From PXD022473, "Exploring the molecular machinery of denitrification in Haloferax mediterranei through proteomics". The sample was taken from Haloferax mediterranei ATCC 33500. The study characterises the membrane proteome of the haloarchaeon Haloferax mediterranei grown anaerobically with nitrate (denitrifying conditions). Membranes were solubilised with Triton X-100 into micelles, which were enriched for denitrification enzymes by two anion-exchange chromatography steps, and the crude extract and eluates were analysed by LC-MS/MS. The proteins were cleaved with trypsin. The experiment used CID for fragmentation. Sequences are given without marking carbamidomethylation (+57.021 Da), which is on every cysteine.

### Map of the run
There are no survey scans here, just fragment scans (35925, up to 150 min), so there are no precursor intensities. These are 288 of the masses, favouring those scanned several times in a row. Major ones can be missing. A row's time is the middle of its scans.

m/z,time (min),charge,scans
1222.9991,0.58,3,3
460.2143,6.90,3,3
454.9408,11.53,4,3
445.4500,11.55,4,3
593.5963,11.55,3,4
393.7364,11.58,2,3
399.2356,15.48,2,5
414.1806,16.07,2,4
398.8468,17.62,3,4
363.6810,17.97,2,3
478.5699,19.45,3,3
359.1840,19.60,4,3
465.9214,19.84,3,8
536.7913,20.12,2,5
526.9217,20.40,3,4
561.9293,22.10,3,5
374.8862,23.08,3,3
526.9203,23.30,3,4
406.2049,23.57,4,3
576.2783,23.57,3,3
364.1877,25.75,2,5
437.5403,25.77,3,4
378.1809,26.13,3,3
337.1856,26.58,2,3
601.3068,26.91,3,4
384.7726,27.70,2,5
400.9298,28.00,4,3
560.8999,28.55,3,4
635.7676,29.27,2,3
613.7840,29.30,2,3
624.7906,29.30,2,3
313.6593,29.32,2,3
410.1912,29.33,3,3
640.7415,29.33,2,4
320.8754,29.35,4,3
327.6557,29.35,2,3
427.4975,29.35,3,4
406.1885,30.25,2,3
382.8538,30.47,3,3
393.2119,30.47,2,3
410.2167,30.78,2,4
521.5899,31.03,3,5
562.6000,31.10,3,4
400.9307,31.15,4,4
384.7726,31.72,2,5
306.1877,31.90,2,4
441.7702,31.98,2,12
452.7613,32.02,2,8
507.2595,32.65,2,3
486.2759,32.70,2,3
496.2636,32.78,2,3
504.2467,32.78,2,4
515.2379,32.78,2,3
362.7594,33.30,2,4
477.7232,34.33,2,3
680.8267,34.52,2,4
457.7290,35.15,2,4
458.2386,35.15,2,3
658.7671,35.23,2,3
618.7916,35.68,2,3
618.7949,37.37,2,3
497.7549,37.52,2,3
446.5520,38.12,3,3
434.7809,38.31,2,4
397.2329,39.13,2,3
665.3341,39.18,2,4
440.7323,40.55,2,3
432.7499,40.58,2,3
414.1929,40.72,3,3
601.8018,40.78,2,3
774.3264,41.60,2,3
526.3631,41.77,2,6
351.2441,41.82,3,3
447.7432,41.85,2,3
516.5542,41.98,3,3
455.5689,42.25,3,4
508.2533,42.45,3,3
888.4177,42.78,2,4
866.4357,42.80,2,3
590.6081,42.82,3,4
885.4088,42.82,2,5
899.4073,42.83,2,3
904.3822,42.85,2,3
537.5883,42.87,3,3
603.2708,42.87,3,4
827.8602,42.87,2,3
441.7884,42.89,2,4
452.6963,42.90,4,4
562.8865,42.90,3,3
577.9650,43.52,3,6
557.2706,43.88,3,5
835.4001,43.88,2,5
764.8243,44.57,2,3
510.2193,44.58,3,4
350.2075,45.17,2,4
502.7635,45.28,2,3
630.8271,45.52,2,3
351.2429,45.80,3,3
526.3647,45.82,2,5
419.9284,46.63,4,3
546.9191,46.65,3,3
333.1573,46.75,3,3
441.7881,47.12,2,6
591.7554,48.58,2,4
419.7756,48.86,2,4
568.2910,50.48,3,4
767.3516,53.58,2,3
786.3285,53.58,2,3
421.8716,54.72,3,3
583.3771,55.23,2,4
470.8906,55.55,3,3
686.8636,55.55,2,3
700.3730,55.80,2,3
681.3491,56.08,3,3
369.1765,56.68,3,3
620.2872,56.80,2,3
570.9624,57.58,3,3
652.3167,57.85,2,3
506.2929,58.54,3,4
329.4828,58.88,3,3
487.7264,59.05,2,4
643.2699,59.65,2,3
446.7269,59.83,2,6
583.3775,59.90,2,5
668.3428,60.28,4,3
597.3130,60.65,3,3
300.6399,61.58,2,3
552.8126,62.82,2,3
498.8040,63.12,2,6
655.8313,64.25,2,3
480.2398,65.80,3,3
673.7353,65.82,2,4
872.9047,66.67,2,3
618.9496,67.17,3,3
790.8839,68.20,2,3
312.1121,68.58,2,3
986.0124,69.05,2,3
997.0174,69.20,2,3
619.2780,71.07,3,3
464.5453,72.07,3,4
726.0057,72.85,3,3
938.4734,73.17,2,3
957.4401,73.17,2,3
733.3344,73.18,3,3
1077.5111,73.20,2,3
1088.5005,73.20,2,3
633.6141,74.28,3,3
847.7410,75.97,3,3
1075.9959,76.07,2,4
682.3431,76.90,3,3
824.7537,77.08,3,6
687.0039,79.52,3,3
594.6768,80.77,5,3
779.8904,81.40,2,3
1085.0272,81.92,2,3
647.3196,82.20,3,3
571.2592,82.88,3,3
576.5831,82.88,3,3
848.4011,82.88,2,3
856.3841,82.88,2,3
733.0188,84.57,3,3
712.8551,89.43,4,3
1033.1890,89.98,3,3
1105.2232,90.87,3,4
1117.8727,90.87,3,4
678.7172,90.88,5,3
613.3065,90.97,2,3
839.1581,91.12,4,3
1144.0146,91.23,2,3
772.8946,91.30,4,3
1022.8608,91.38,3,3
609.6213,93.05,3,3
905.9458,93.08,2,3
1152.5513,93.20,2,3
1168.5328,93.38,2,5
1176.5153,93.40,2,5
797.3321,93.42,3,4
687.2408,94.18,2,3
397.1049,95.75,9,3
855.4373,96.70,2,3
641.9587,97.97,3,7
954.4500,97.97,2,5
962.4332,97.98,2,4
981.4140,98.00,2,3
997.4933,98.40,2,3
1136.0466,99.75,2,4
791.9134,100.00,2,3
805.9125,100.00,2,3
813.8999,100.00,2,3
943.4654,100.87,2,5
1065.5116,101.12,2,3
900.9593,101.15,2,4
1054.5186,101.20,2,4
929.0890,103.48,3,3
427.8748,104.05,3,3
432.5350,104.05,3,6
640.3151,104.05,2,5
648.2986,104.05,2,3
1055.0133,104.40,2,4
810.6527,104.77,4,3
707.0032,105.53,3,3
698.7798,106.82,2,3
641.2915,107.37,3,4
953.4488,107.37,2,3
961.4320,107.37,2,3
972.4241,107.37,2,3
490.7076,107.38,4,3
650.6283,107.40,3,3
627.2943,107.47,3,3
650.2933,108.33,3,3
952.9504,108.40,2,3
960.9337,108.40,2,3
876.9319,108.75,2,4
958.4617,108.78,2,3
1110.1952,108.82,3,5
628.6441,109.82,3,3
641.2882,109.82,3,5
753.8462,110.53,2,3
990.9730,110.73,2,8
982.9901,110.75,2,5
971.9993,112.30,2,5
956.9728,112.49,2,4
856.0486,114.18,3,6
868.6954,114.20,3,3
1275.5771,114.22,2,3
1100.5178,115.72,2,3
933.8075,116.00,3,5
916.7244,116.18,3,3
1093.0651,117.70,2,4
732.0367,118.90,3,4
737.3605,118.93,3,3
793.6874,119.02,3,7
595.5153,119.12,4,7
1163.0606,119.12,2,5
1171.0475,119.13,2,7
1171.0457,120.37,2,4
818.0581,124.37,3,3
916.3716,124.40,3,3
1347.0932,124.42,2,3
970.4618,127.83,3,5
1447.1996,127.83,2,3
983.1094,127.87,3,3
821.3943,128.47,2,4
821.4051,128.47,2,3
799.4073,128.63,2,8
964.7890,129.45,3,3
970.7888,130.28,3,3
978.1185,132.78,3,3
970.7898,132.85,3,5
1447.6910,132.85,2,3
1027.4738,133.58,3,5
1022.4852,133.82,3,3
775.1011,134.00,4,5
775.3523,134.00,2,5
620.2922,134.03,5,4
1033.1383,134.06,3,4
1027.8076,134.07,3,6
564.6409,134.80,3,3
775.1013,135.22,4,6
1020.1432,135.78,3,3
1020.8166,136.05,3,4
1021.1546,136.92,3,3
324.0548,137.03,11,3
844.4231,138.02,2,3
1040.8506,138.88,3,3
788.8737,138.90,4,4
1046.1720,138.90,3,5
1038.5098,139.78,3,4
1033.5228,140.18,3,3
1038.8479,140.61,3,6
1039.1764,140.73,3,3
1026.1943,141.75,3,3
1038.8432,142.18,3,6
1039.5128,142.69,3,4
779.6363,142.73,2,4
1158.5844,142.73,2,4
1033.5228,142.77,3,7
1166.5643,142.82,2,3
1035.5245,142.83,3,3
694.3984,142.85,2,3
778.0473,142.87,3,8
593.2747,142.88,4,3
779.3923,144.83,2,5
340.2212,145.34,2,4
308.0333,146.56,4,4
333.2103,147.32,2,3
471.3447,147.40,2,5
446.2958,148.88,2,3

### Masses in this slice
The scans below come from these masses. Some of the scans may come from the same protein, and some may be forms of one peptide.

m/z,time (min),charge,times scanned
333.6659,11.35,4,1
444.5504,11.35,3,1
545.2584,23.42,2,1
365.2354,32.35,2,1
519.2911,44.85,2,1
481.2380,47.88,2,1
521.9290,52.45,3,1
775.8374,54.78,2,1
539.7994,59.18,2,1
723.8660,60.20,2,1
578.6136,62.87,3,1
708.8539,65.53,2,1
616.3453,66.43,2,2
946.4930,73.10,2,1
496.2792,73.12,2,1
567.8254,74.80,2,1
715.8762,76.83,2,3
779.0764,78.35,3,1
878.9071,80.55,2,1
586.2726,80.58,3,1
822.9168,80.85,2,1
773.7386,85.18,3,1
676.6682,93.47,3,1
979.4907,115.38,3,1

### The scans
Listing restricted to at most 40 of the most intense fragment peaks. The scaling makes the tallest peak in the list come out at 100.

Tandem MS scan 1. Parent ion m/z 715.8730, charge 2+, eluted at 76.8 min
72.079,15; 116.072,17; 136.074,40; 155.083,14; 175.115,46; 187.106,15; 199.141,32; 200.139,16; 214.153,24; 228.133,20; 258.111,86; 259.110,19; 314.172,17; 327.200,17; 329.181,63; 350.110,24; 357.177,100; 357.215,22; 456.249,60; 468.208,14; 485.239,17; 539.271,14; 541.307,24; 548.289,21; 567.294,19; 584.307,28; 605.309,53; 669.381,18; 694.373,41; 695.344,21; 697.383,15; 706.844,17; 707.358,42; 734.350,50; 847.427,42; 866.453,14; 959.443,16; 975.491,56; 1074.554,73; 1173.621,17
Matched peaks:
b4: 357.177
b3: 258.111
y9: 1074.554
a4: 329.181
b5: 456.249
y8: 975.491
y5: 605.309
y6: 734.350
y7: 847.427
precursor-NH3 2+: 707.358
b6: 584.307
y4: 548.289
internal VQ: 228.133
internal DVV: 314.172
internal VVQ: 327.200
y10: 1173.621
internal VQ-CO: 200.139
b7: 697.383
imm(V): 72.079
Assignment: AADVVQLEGMLER - very high, 99%
Source protein: ABC-type D-xylose/L-arabinose transporter (malK, I3R823)

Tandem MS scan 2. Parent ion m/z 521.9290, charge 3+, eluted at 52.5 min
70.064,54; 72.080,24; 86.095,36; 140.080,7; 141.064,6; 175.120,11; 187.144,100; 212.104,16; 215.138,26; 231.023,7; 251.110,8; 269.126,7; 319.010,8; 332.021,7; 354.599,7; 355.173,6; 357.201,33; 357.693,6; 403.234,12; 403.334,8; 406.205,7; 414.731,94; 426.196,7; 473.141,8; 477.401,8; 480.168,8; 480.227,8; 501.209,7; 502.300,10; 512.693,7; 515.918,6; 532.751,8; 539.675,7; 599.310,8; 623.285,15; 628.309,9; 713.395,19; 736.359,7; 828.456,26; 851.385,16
Matched peaks:
imm(P): 70.064
imm(L/I): 86.095
y6 2+: 357.201
imm(V): 72.080
y6: 713.395
b8: 851.385
b6: 623.285
y3: 403.234
y1: 175.120
y4: 502.300
y5-NH3: 599.310
b7: 736.359
y7-NH3 2+: 406.205
b8 2+: 426.196
precursor-H2O 3+: 515.918
Assignment: AADHLDIDPNVVER - high, 90%
Source protein: Glutamate dehydrogenase (gdhA1, I3R6K7)

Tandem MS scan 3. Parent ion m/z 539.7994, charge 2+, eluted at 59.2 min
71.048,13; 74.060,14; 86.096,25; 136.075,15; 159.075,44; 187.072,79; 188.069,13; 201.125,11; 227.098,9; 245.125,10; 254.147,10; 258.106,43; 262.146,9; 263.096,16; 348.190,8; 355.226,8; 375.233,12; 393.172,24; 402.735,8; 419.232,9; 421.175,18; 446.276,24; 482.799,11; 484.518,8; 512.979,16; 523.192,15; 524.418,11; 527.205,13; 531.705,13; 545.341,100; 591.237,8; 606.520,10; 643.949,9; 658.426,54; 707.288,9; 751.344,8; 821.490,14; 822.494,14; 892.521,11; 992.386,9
Matched peaks:
y5: 545.341
b2: 187.072
y6: 658.426
a2: 159.075
b3: 258.106
imm(L/I): 86.096
y4: 446.276
b4: 421.175
imm(Y): 136.075
y7 isotope: 822.494
y7: 821.490
y3: 375.233
internal LS: 201.125
y8: 892.521
y2-NH3: 245.125
internal AAYI: 419.232
internal AYI: 348.190
y7-NH3 2+: 402.735
Assignment: DAAYIVALSR - very high, 99%
Source protein: Glutamate dehydrogenase (gdhA1, I3R6K7)

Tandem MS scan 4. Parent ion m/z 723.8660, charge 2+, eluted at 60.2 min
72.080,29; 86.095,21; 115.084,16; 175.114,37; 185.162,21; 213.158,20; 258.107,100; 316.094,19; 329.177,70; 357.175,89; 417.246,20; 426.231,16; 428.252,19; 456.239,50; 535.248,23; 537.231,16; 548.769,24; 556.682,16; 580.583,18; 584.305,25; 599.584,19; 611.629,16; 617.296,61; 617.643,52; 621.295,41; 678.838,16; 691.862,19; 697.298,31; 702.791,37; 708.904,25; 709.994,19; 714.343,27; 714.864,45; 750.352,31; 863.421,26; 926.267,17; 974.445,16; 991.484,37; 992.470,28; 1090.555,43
Relative to scan 1, the neutral mass is about 15.99 Da heavier. Shared peaks include that scan's b3, b4, b5 and b6. Moved by the same mass: scan 1's y5 to 621.295, y6 to 750.352, y7 to 863.421, y8 to 991.484, y9 to 1090.555.
Matched peaks:
b3: 258.107
b4: 357.175
b5: 456.239
precursor-H2O 2+: 714.864
y9: 1090.555
y5: 621.295
y8: 991.484
y6: 750.352
imm(V): 72.080
y7: 863.421
b6: 584.305
imm(L/I): 86.095
y3: 417.246
precursor-CH4SO 2+: 691.862
a2: 115.084
y8-NH3: 974.445
Assignment: AADVVQLEGM[Oxidation]LER - very high, 99%
Source protein: ABC-type D-xylose/L-arabinose transporter (malK, I3R823)

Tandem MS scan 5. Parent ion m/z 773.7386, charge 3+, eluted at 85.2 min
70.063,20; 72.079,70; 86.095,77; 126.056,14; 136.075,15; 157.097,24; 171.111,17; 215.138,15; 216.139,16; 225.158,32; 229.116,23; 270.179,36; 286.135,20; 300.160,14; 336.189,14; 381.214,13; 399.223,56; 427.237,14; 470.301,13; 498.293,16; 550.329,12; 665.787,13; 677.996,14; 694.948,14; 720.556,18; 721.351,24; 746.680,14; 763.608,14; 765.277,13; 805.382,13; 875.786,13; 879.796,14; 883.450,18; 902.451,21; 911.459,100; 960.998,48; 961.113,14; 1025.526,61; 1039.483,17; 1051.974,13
Matched peaks:
y16 2+: 911.459
imm(L/I): 86.095
imm(V): 72.079
y18 2+: 1025.526
b4: 399.223
y17 2+: 960.998
b3: 270.179
internal GV: 157.097
internal VE: 229.116
y16-H2O 2+: 902.451
imm(P): 70.063
b2: 171.111
b5: 498.293
imm(Y): 136.075
b4-H2O: 381.214
y4: 550.329
Assignment: LGVEVGTDVTMGIRPEDVYLR - high, 90%
Source protein: ABC-type D-xylose/L-arabinose transporter (malK, I3R823)

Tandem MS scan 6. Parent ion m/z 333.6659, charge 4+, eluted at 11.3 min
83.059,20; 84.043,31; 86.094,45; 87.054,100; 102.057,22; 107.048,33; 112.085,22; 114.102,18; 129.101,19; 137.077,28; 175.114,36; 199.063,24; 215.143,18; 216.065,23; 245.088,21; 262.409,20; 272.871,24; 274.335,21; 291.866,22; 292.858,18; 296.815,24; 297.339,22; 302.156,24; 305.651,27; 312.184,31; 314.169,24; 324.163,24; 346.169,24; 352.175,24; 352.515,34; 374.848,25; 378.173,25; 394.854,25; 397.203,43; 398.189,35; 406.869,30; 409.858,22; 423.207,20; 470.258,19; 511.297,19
Matched peaks:
a1: 87.054
imm(L/I): 86.094
y6-H2O 2+: 397.203
y8 3+: 352.175
imm(R-NH3): 112.085
y3-NH3: 423.207
y7 2+: 470.258
Assignment: NYDKEEIQHR - low, 60%
Source protein: ABC-type D-xylose/L-arabinose transporter (malK, I3R823), if the peptide is right

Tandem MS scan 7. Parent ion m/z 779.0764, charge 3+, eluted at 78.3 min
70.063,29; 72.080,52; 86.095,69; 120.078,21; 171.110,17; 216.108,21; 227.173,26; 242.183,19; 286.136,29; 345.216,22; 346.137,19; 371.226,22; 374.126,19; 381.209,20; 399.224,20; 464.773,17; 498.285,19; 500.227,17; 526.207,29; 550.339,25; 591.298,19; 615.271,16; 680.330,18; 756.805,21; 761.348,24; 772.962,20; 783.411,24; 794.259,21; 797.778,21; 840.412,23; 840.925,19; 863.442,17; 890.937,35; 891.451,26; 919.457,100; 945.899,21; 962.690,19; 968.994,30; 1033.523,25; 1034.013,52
Against scan 5, the neutral mass is about 16.01 Da heavier. Recurring here: that scan's b2, b4, b5 and y4. Shifted by that mass, divided by the ion's charge: that scan's y16 2+ to 919.457, y17 2+ to 968.994, y18 2+ to 1033.523.
Matched peaks:
y16 2+: 919.457
imm(L/I): 86.095
imm(V): 72.080
y15 2+: 890.937
y17 2+: 968.994
internal GVE: 286.136
imm(P): 70.063
y7: 891.451
y4: 550.339
y18 2+: 1033.523
y14 2+: 840.412
a4: 371.226
b4: 399.224
b4-H2O: 381.209
a3: 242.183
b5: 498.285
b2: 171.110
Assignment: LGVEVGTDVTM[Oxidation]GIRPEDVYLR - high, 90%
Source protein: ABC-type D-xylose/L-arabinose transporter (malK, I3R823)

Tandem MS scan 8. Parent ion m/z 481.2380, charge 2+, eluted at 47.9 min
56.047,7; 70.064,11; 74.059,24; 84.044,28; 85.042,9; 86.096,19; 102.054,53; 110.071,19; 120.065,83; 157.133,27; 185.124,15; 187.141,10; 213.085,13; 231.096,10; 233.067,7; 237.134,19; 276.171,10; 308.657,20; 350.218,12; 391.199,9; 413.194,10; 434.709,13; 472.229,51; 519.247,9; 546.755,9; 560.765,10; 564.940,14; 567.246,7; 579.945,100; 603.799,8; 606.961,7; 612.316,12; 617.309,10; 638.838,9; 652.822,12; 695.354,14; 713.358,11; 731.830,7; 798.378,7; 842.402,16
Matched peaks:
y1: 120.065
y1-H2O: 102.054
precursor-H2O 2+: 472.229
imm(E-H2O): 84.044
imm(T): 74.059
imm(H): 110.071
b2: 237.134
imm(L/I): 86.096
b7: 842.402
b6-H2O: 695.354
b5: 612.316
b3: 350.218
b6: 713.358
y2-H2O: 231.096
Assignment: VHLFDTET - very high, 99%
Source protein: ABC-type D-xylose/L-arabinose transporter (malK, I3R823)

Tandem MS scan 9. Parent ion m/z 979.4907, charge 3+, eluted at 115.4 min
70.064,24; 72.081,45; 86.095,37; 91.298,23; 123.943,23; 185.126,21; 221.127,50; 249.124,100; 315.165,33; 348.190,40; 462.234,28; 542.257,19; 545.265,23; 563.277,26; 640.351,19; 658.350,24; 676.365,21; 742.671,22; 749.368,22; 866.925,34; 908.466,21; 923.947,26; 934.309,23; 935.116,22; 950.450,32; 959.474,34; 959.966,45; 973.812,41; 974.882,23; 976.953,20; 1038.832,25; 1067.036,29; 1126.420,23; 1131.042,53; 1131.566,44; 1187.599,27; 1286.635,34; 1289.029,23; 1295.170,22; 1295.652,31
Matched peaks:
b2: 249.124
y21 2+: 1131.042
a2: 221.127
imm(V): 72.081
precursor-NH3 3+: 973.812
b3: 348.190
imm(L/I): 86.095
y18 2+: 959.474
y24-NH3 2+: 1286.635
y16 2+: 866.925
internal VNT: 315.165
y18-H2O 2+: 950.450
b4: 462.234
y22 2+: 1187.599
y17 2+: 923.947
b5: 563.277
imm(P): 70.064
b6-H2O: 658.350
b5-H2O: 545.265
b6: 676.365
internal PANAST: 542.257
Assignment: TFVNTIETIANPANASTHLGSFYHLAF - high, 90%
Source protein: Anthranilate phosphoribosyltransferase (trpD, I3R6V5)

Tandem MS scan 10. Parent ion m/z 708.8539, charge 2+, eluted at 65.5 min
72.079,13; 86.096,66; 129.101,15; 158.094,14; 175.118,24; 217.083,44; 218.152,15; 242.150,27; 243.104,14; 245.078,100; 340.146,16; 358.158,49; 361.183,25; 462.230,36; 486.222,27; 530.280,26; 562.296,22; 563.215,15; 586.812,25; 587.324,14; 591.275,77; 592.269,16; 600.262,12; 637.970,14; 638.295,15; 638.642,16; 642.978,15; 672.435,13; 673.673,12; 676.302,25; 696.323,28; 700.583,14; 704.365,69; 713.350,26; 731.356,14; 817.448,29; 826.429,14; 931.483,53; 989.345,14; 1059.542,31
Matched peaks:
b2: 245.078
y5: 591.275
y6: 704.365
imm(L/I): 86.096
y8: 931.483
b3: 358.158
a2: 217.083
y4: 462.230
y9: 1059.542
y7: 817.448
b6-NH3: 696.323
internal IQ: 242.150
b4: 486.222
b6: 713.350
y9 2+: 530.280
y10 2+: 586.812
y3: 361.183
y1: 175.118
b3-H2O: 340.146
b7: 826.429
y1-NH3: 158.094
b5: 600.262
Assignment: DEIQNLIETGER - very high, 99%
Source protein: CBS domain-containing protein (HFX_0255, I3R186)

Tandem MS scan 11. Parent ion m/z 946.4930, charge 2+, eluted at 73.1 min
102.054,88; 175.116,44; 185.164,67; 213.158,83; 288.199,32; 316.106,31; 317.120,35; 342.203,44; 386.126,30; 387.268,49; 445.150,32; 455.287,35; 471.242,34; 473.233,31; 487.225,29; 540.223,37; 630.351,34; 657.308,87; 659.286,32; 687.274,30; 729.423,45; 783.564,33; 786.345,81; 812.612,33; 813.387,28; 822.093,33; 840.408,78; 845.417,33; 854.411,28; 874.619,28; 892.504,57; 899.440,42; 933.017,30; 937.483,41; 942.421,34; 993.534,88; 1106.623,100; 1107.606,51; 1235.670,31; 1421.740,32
Matched peaks:
y9: 1106.623
y8: 993.534
imm(E): 102.054
b6: 657.308
b2: 213.158
b7: 786.345
y14 2+: 840.408
a2: 185.164
y7: 892.504
y3: 387.268
y6: 729.423
y1: 175.116
b3: 342.203
b8: 899.440
precursor-H2O 2+: 937.483
b4: 471.242
y12: 1421.740
y2: 288.199
y10: 1235.670
Assignment: LVEEGEEITYDNIVIR - very high, 99%
Source protein: CBS domain-containing protein (HFX_0255, I3R186)

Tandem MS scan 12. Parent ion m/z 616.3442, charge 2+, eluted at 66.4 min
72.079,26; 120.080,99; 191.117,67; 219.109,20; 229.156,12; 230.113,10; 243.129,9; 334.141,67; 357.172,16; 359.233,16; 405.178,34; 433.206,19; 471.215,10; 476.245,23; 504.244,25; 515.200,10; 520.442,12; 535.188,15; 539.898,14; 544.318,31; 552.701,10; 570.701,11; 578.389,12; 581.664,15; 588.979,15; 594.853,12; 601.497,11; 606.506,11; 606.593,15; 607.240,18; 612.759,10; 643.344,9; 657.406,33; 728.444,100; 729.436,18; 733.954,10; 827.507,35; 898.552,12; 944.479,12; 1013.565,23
Matched peaks:
y7: 728.444
imm(F): 120.080
a2: 191.117
b3: 334.141
y8: 827.507
b4: 405.178
y6: 657.406
y5: 544.318
imm(V): 72.079
b5: 504.244
a5: 476.245
y10: 1013.565
b2: 219.109
y3: 359.233
b10: 944.479
y9: 898.552
Assignment: FADAVALNAALR - very high, 99%
Source protein: Anthranilate phosphoribosyltransferase (trpD, I3R6V5)

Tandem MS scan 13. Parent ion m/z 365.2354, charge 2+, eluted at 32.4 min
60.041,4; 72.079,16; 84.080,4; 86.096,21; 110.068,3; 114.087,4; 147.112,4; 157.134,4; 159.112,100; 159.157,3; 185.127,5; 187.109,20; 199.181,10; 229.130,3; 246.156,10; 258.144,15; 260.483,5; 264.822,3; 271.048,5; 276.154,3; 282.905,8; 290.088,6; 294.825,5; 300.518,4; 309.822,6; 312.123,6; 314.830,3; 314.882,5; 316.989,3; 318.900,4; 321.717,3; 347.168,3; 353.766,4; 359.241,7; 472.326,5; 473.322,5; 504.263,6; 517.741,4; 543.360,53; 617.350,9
Matched peaks:
a2: 159.112
y5: 543.360
imm(L/I): 86.096
b2: 187.109
imm(V): 72.079
b3: 258.144
y2: 246.156
y3: 359.241
y4: 472.326
internal AI: 185.127
internal AI-CO: 157.134
y2-NH3: 229.130
y6 2+: 321.717
Assignment: SVAIIAR - high, 95%
Source protein: Glutamate dehydrogenase (gdhA1, I3R6K7)

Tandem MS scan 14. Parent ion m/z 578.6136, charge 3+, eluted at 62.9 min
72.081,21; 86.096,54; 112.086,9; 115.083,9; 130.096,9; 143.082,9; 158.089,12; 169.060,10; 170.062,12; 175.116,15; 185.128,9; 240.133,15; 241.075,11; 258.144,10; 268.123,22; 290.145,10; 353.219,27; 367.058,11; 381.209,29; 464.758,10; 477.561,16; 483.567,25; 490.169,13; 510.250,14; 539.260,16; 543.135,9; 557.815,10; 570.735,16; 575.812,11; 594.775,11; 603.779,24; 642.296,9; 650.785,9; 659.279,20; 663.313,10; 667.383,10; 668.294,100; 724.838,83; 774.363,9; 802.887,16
Matched peaks:
y10 2+: 668.294
y11 2+: 724.838
imm(L/I): 86.096
b4-H2O: 381.209
y9 2+: 603.779
imm(V): 72.081
y10-H2O 2+: 659.279
y8 2+: 539.260
y13 2+: 802.887
y1: 175.116
b5-H2O: 510.250
y9-H2O 2+: 594.775
y2: 290.145
a3: 258.144
b2-H2O: 169.060
y5: 663.313
y12 2+: 774.363
imm(R-NH3): 112.086
Assignment: EGVIEEEEREMLDR - high, 90%
Source protein: CBS domain-containing protein (HFX_0255, I3R186)

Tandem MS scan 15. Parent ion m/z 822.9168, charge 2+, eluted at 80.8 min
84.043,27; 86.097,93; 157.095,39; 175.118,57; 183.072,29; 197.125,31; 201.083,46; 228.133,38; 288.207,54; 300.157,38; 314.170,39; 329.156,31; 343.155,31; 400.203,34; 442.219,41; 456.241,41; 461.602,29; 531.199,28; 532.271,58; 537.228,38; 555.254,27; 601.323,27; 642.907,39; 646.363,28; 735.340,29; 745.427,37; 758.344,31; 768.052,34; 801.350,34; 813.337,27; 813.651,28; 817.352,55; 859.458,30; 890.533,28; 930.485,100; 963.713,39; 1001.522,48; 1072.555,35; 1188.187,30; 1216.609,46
Matched peaks:
y8: 930.485
imm(L/I): 86.097
y4: 532.271
y1: 175.118
y2: 288.207
y9: 1001.522
b2: 201.083
y12: 1216.609
b3: 314.170
y10: 1072.555
y7: 859.458
imm(E-H2O): 84.043
Assignment: EAIDSGAAADVLEDLR - high, 90%
Source protein: Anthranilate phosphoribosyltransferase (trpD, I3R6V5)

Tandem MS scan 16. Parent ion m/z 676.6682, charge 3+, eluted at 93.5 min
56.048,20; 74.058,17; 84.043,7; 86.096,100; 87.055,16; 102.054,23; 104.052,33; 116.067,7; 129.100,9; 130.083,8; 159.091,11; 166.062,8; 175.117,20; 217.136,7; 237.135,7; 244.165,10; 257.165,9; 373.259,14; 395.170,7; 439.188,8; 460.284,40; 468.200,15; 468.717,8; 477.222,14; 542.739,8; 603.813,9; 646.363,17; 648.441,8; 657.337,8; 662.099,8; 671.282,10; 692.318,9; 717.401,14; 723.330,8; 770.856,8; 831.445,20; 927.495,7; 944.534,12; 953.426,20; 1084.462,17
Matched peaks:
imm(L/I): 86.096
y4: 460.284
imm(M): 104.052
imm(E): 102.054
y1: 175.117
b8: 953.426
y7: 831.445
y5: 646.363
b9: 1084.462
imm(N): 87.055
b8-H2O 2+: 468.200
y3: 373.259
y6: 717.401
b8 2+: 477.222
y8: 944.534
imm(W): 159.091
y2-NH3: 257.165
b6: 723.330
b9 2+: 542.739
y8-NH3: 927.495
b2: 237.135
imm(E-H2O): 84.043
Assignment: VHDELETEMLNAWSVVR - very high, 99%
Source protein: Glutamate dehydrogenase (gdhA1, I3R6K7)

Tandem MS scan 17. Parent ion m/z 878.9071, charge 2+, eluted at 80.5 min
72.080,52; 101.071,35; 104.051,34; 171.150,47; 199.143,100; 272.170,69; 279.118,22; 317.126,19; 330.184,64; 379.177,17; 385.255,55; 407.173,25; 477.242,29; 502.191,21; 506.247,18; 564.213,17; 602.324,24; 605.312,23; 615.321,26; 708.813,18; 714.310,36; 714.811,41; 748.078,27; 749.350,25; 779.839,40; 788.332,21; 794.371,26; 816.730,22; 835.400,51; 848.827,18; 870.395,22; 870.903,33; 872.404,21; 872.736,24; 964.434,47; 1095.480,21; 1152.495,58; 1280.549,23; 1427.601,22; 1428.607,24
Matched peaks:
b2: 199.143
y2: 272.170
b3: 330.184
y10: 1152.495
y3: 385.255
imm(V): 72.080
y7: 835.400
y8: 964.434
a2: 171.150
y12 2+ isotope: 714.811
y13 2+: 779.839
y12 2+: 714.310
imm(Q): 101.071
imm(M): 104.051
precursor-NH3 2+ isotope: 870.903
y5: 615.321
internal MFQ: 407.173
y12 isotope: 1428.607
y11: 1280.549
b5: 605.312
precursor-NH3 2+: 870.395
internal MF: 279.118
y12: 1427.601
y9: 1095.480
internal QGM: 317.126
Assignment: VVMFQGMEGYDDIRP - very high, 99%
Source protein: Anthranilate phosphoribosyltransferase (trpD, I3R6V5)

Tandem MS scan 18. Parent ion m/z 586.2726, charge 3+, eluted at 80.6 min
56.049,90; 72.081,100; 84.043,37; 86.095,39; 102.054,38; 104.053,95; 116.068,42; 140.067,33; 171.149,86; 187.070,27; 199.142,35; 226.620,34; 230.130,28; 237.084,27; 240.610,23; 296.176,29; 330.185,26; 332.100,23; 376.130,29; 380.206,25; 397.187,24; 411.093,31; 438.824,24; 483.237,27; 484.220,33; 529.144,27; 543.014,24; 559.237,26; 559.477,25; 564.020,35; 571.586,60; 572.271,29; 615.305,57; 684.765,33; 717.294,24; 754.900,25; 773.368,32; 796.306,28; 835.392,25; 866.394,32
Same neutral mass as scan 17, at another charge and at about the same time. Shared peaks include scan 17's b2, b3 and y7.
Matched peaks:
imm(V): 72.081
imm(M): 104.053
a2: 171.149
y5: 615.305
y1: 116.068
imm(L/I): 86.095
imm(E): 102.054
imm(E-H2O): 84.043
b2: 199.142
b3: 330.185
y7: 835.392
Assignment: VVMFQGMEGYDDIRP - low, 60%
Source protein: Anthranilate phosphoribosyltransferase (trpD, I3R6V5), if the peptide is right

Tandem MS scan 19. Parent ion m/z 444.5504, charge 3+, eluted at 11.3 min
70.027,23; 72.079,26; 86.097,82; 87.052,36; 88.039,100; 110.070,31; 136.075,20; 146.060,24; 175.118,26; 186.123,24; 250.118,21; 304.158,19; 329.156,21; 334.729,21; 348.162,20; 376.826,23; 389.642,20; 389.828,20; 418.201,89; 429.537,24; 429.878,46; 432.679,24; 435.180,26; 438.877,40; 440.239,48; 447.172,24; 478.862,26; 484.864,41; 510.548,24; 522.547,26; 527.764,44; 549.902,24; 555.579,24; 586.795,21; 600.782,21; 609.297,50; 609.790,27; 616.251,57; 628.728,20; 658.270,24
Matched peaks:
imm(D): 88.039
imm(L/I): 86.097
y9 2+: 609.297
y3: 440.239
y8 2+: 527.764
precursor-NH3 3+: 438.877
imm(H): 110.070
y1: 175.118
a2: 250.118
y9-NH3 2+: 600.782
imm(Y): 136.075
Assignment: NYDKEEIQHR - high, 90%
Source protein: ABC-type D-xylose/L-arabinose transporter (malK, I3R823)

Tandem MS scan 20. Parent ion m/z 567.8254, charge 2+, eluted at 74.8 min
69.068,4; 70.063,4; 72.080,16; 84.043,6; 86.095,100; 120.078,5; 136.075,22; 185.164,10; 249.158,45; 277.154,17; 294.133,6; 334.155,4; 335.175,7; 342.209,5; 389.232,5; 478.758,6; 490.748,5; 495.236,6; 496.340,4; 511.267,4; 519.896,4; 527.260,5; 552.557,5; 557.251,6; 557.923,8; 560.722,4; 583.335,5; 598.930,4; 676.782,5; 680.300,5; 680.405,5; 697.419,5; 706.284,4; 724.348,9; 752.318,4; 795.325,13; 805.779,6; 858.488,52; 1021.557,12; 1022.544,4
Matched peaks:
imm(L/I): 86.095
y8: 858.488
a2: 249.158
imm(Y): 136.075
b2: 277.154
y9: 1021.557
imm(E-H2O): 84.043
y3: 389.232
Assignment: IYGLDAIIEK - high, 90%
Source protein: DoxX family membrane protein (HFX_0721, I3R2I4)

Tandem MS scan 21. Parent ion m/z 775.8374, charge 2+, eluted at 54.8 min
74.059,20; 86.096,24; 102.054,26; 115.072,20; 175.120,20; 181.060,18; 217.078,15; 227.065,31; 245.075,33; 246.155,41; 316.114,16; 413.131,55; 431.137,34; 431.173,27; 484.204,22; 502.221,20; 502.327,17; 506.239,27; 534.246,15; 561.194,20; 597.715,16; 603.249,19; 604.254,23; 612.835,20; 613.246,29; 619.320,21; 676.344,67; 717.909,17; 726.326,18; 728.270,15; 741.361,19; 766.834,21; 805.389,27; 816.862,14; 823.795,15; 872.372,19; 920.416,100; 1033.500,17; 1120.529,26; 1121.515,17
Matched peaks:
y8: 920.416
y6: 676.344
b4-H2O: 413.131
y2: 246.155
b4: 431.137
b2: 245.075
b2-H2O: 227.065
b6-H2O: 613.246
y7: 805.389
y4: 506.239
y10: 1120.529
a1: 102.054
imm(L/I): 86.096
precursor-H2O 2+: 766.834
y5: 619.320
y1: 175.120
y9: 1033.500
b3: 316.114
a2: 217.078
b7-H2O: 728.270
Assignment: EDADSIDEGLEMAR - very high, 99%
Source protein: Anthranilate phosphoribosyltransferase (trpD, I3R6V5)

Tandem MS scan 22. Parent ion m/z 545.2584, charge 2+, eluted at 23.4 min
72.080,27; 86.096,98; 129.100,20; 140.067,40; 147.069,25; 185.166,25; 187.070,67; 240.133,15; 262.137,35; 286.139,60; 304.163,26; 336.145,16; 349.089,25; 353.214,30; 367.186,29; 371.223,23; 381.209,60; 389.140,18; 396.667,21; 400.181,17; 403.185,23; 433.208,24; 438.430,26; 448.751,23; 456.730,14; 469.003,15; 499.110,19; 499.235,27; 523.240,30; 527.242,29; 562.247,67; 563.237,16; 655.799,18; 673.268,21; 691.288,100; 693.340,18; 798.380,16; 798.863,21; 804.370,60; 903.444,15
Matched peaks:
y5: 691.288
imm(L/I): 86.096
b2: 187.070
y4: 562.247
b3: 286.139
b4-H2O: 381.209
y6: 804.370
imm(V): 72.080
y2: 304.163
y3: 433.208
y5-H2O: 673.268
y7: 903.444
Assignment: EGVIEEEER - very high, 99%
Source protein: CBS domain-containing protein (HFX_0255, I3R186)

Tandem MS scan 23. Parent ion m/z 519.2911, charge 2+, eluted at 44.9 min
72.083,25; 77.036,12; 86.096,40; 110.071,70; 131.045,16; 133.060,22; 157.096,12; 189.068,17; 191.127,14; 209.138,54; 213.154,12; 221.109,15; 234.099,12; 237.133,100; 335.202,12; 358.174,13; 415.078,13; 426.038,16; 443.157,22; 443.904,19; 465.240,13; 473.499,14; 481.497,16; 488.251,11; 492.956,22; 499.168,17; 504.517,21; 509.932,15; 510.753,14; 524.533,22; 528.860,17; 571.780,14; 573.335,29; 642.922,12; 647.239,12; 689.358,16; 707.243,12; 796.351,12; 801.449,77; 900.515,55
Matched peaks:
b2: 237.133
y7: 801.449
imm(H): 110.071
y8: 900.515
a2: 209.138
imm(L/I): 86.096
y5: 573.335
imm(V): 72.083
b6-H2O: 689.358
b4: 465.240
internal GV: 157.096
Assignment: HVLDELGVR - high, 90%
Source protein: Anthranilate phosphoribosyltransferase (trpD, I3R6V5)

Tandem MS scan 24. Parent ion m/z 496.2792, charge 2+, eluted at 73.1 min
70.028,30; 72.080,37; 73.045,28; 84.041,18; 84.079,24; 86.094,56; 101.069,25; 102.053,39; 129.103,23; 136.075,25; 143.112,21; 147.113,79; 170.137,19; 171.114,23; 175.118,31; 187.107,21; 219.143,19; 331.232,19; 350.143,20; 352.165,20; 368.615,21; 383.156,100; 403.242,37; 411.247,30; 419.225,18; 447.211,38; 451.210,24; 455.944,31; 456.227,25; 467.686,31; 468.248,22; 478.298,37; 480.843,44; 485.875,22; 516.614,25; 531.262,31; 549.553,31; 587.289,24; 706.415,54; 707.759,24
Matched peaks:
b4-H2O: 383.156
y1: 147.113
imm(L/I): 86.094
y6: 706.415
a1: 102.053
y4: 478.298
imm(V): 72.080
y7 2+: 403.242
y1-H2O: 129.103
y3: 331.232
Assignment: EGVDLFAIK - very high, 99%
Source protein: DUF4268 domain-containing protein (HFX_0897, I3R308)

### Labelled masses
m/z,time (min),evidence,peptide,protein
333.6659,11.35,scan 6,NYDKEEIQHR (uncertain),"malK, if the peptide is right"
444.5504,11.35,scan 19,NYDKEEIQHR,malK
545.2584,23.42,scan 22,EGVIEEEER,CBS domain-containing protein (I3R186)
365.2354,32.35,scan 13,SVAIIAR,gdhA1
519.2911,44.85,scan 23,HVLDELGVR,trpD
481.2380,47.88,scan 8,VHLFDTET,malK
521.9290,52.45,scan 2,AADHLDIDPNVVER,gdhA1
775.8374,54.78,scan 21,EDADSIDEGLEMAR,trpD
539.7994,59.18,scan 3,DAAYIVALSR,gdhA1
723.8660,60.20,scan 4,AADVVQLEGM[Oxidation]LER,malK
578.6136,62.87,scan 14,EGVIEEEEREMLDR,CBS domain-containing protein (I3R186)
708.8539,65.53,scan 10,DEIQNLIETGER,CBS domain-containing protein (I3R186)
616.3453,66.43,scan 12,FADAVALNAALR,trpD
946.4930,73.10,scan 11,LVEEGEEITYDNIVIR,CBS domain-containing protein (I3R186)
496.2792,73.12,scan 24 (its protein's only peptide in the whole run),EGVDLFAIK,DUF4268 domain-containing protein (I3R308) (rests on one peptide)
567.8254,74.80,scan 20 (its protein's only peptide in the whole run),IYGLDAIIEK,DoxX family membrane protein (I3R2I4) (rests on one peptide)
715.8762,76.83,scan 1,AADVVQLEGMLER,malK
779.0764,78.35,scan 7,LGVEVGTDVTM[Oxidation]GIRPEDVYLR,malK
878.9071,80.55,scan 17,VVMFQGMEGYDDIRP,trpD
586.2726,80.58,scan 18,VVMFQGMEGYDDIRP (uncertain),"trpD, if the peptide is right"
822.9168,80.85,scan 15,EAIDSGAAADVLEDLR,trpD
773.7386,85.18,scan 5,LGVEVGTDVTMGIRPEDVYLR,malK
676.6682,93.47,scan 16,VHDELETEMLNAWSVVR,gdhA1
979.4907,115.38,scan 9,TFVNTIETIANPANASTHLGSFYHLAF,trpD

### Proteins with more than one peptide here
- Scans 1, 4, 5, 7, 8 and 19: 4 peptides of ABC-type D-xylose/L-arabinose transporter (malK, I3R823). These scans cover residues 104-113, 117-129, 265-285 and 362-369 of its 395 residues. Scan 6 may belong here too.
- Scans 2, 3, 13 and 16: 4 peptides of Glutamate dehydrogenase (gdhA1, I3R6K7). These scans cover residues 41-54, 216-222, 390-406 and 418-427 of its 439 residues.
- Scans 9, 12, 15, 17, 21 and 23: 6 peptides of Anthranilate phosphoribosyltransferase (trpD, I3R6V5). These scans cover residues 139-147, 190-216, 235-249, 308-319 and 324-353 of its 355 residues. Scan 18 may belong here too.
- Scans 10, 11, 14 and 22: 4 peptides of CBS domain-containing protein (HFX_0255, I3R186). These scans cover residues 197-222 and 410-425 of its 465 residues.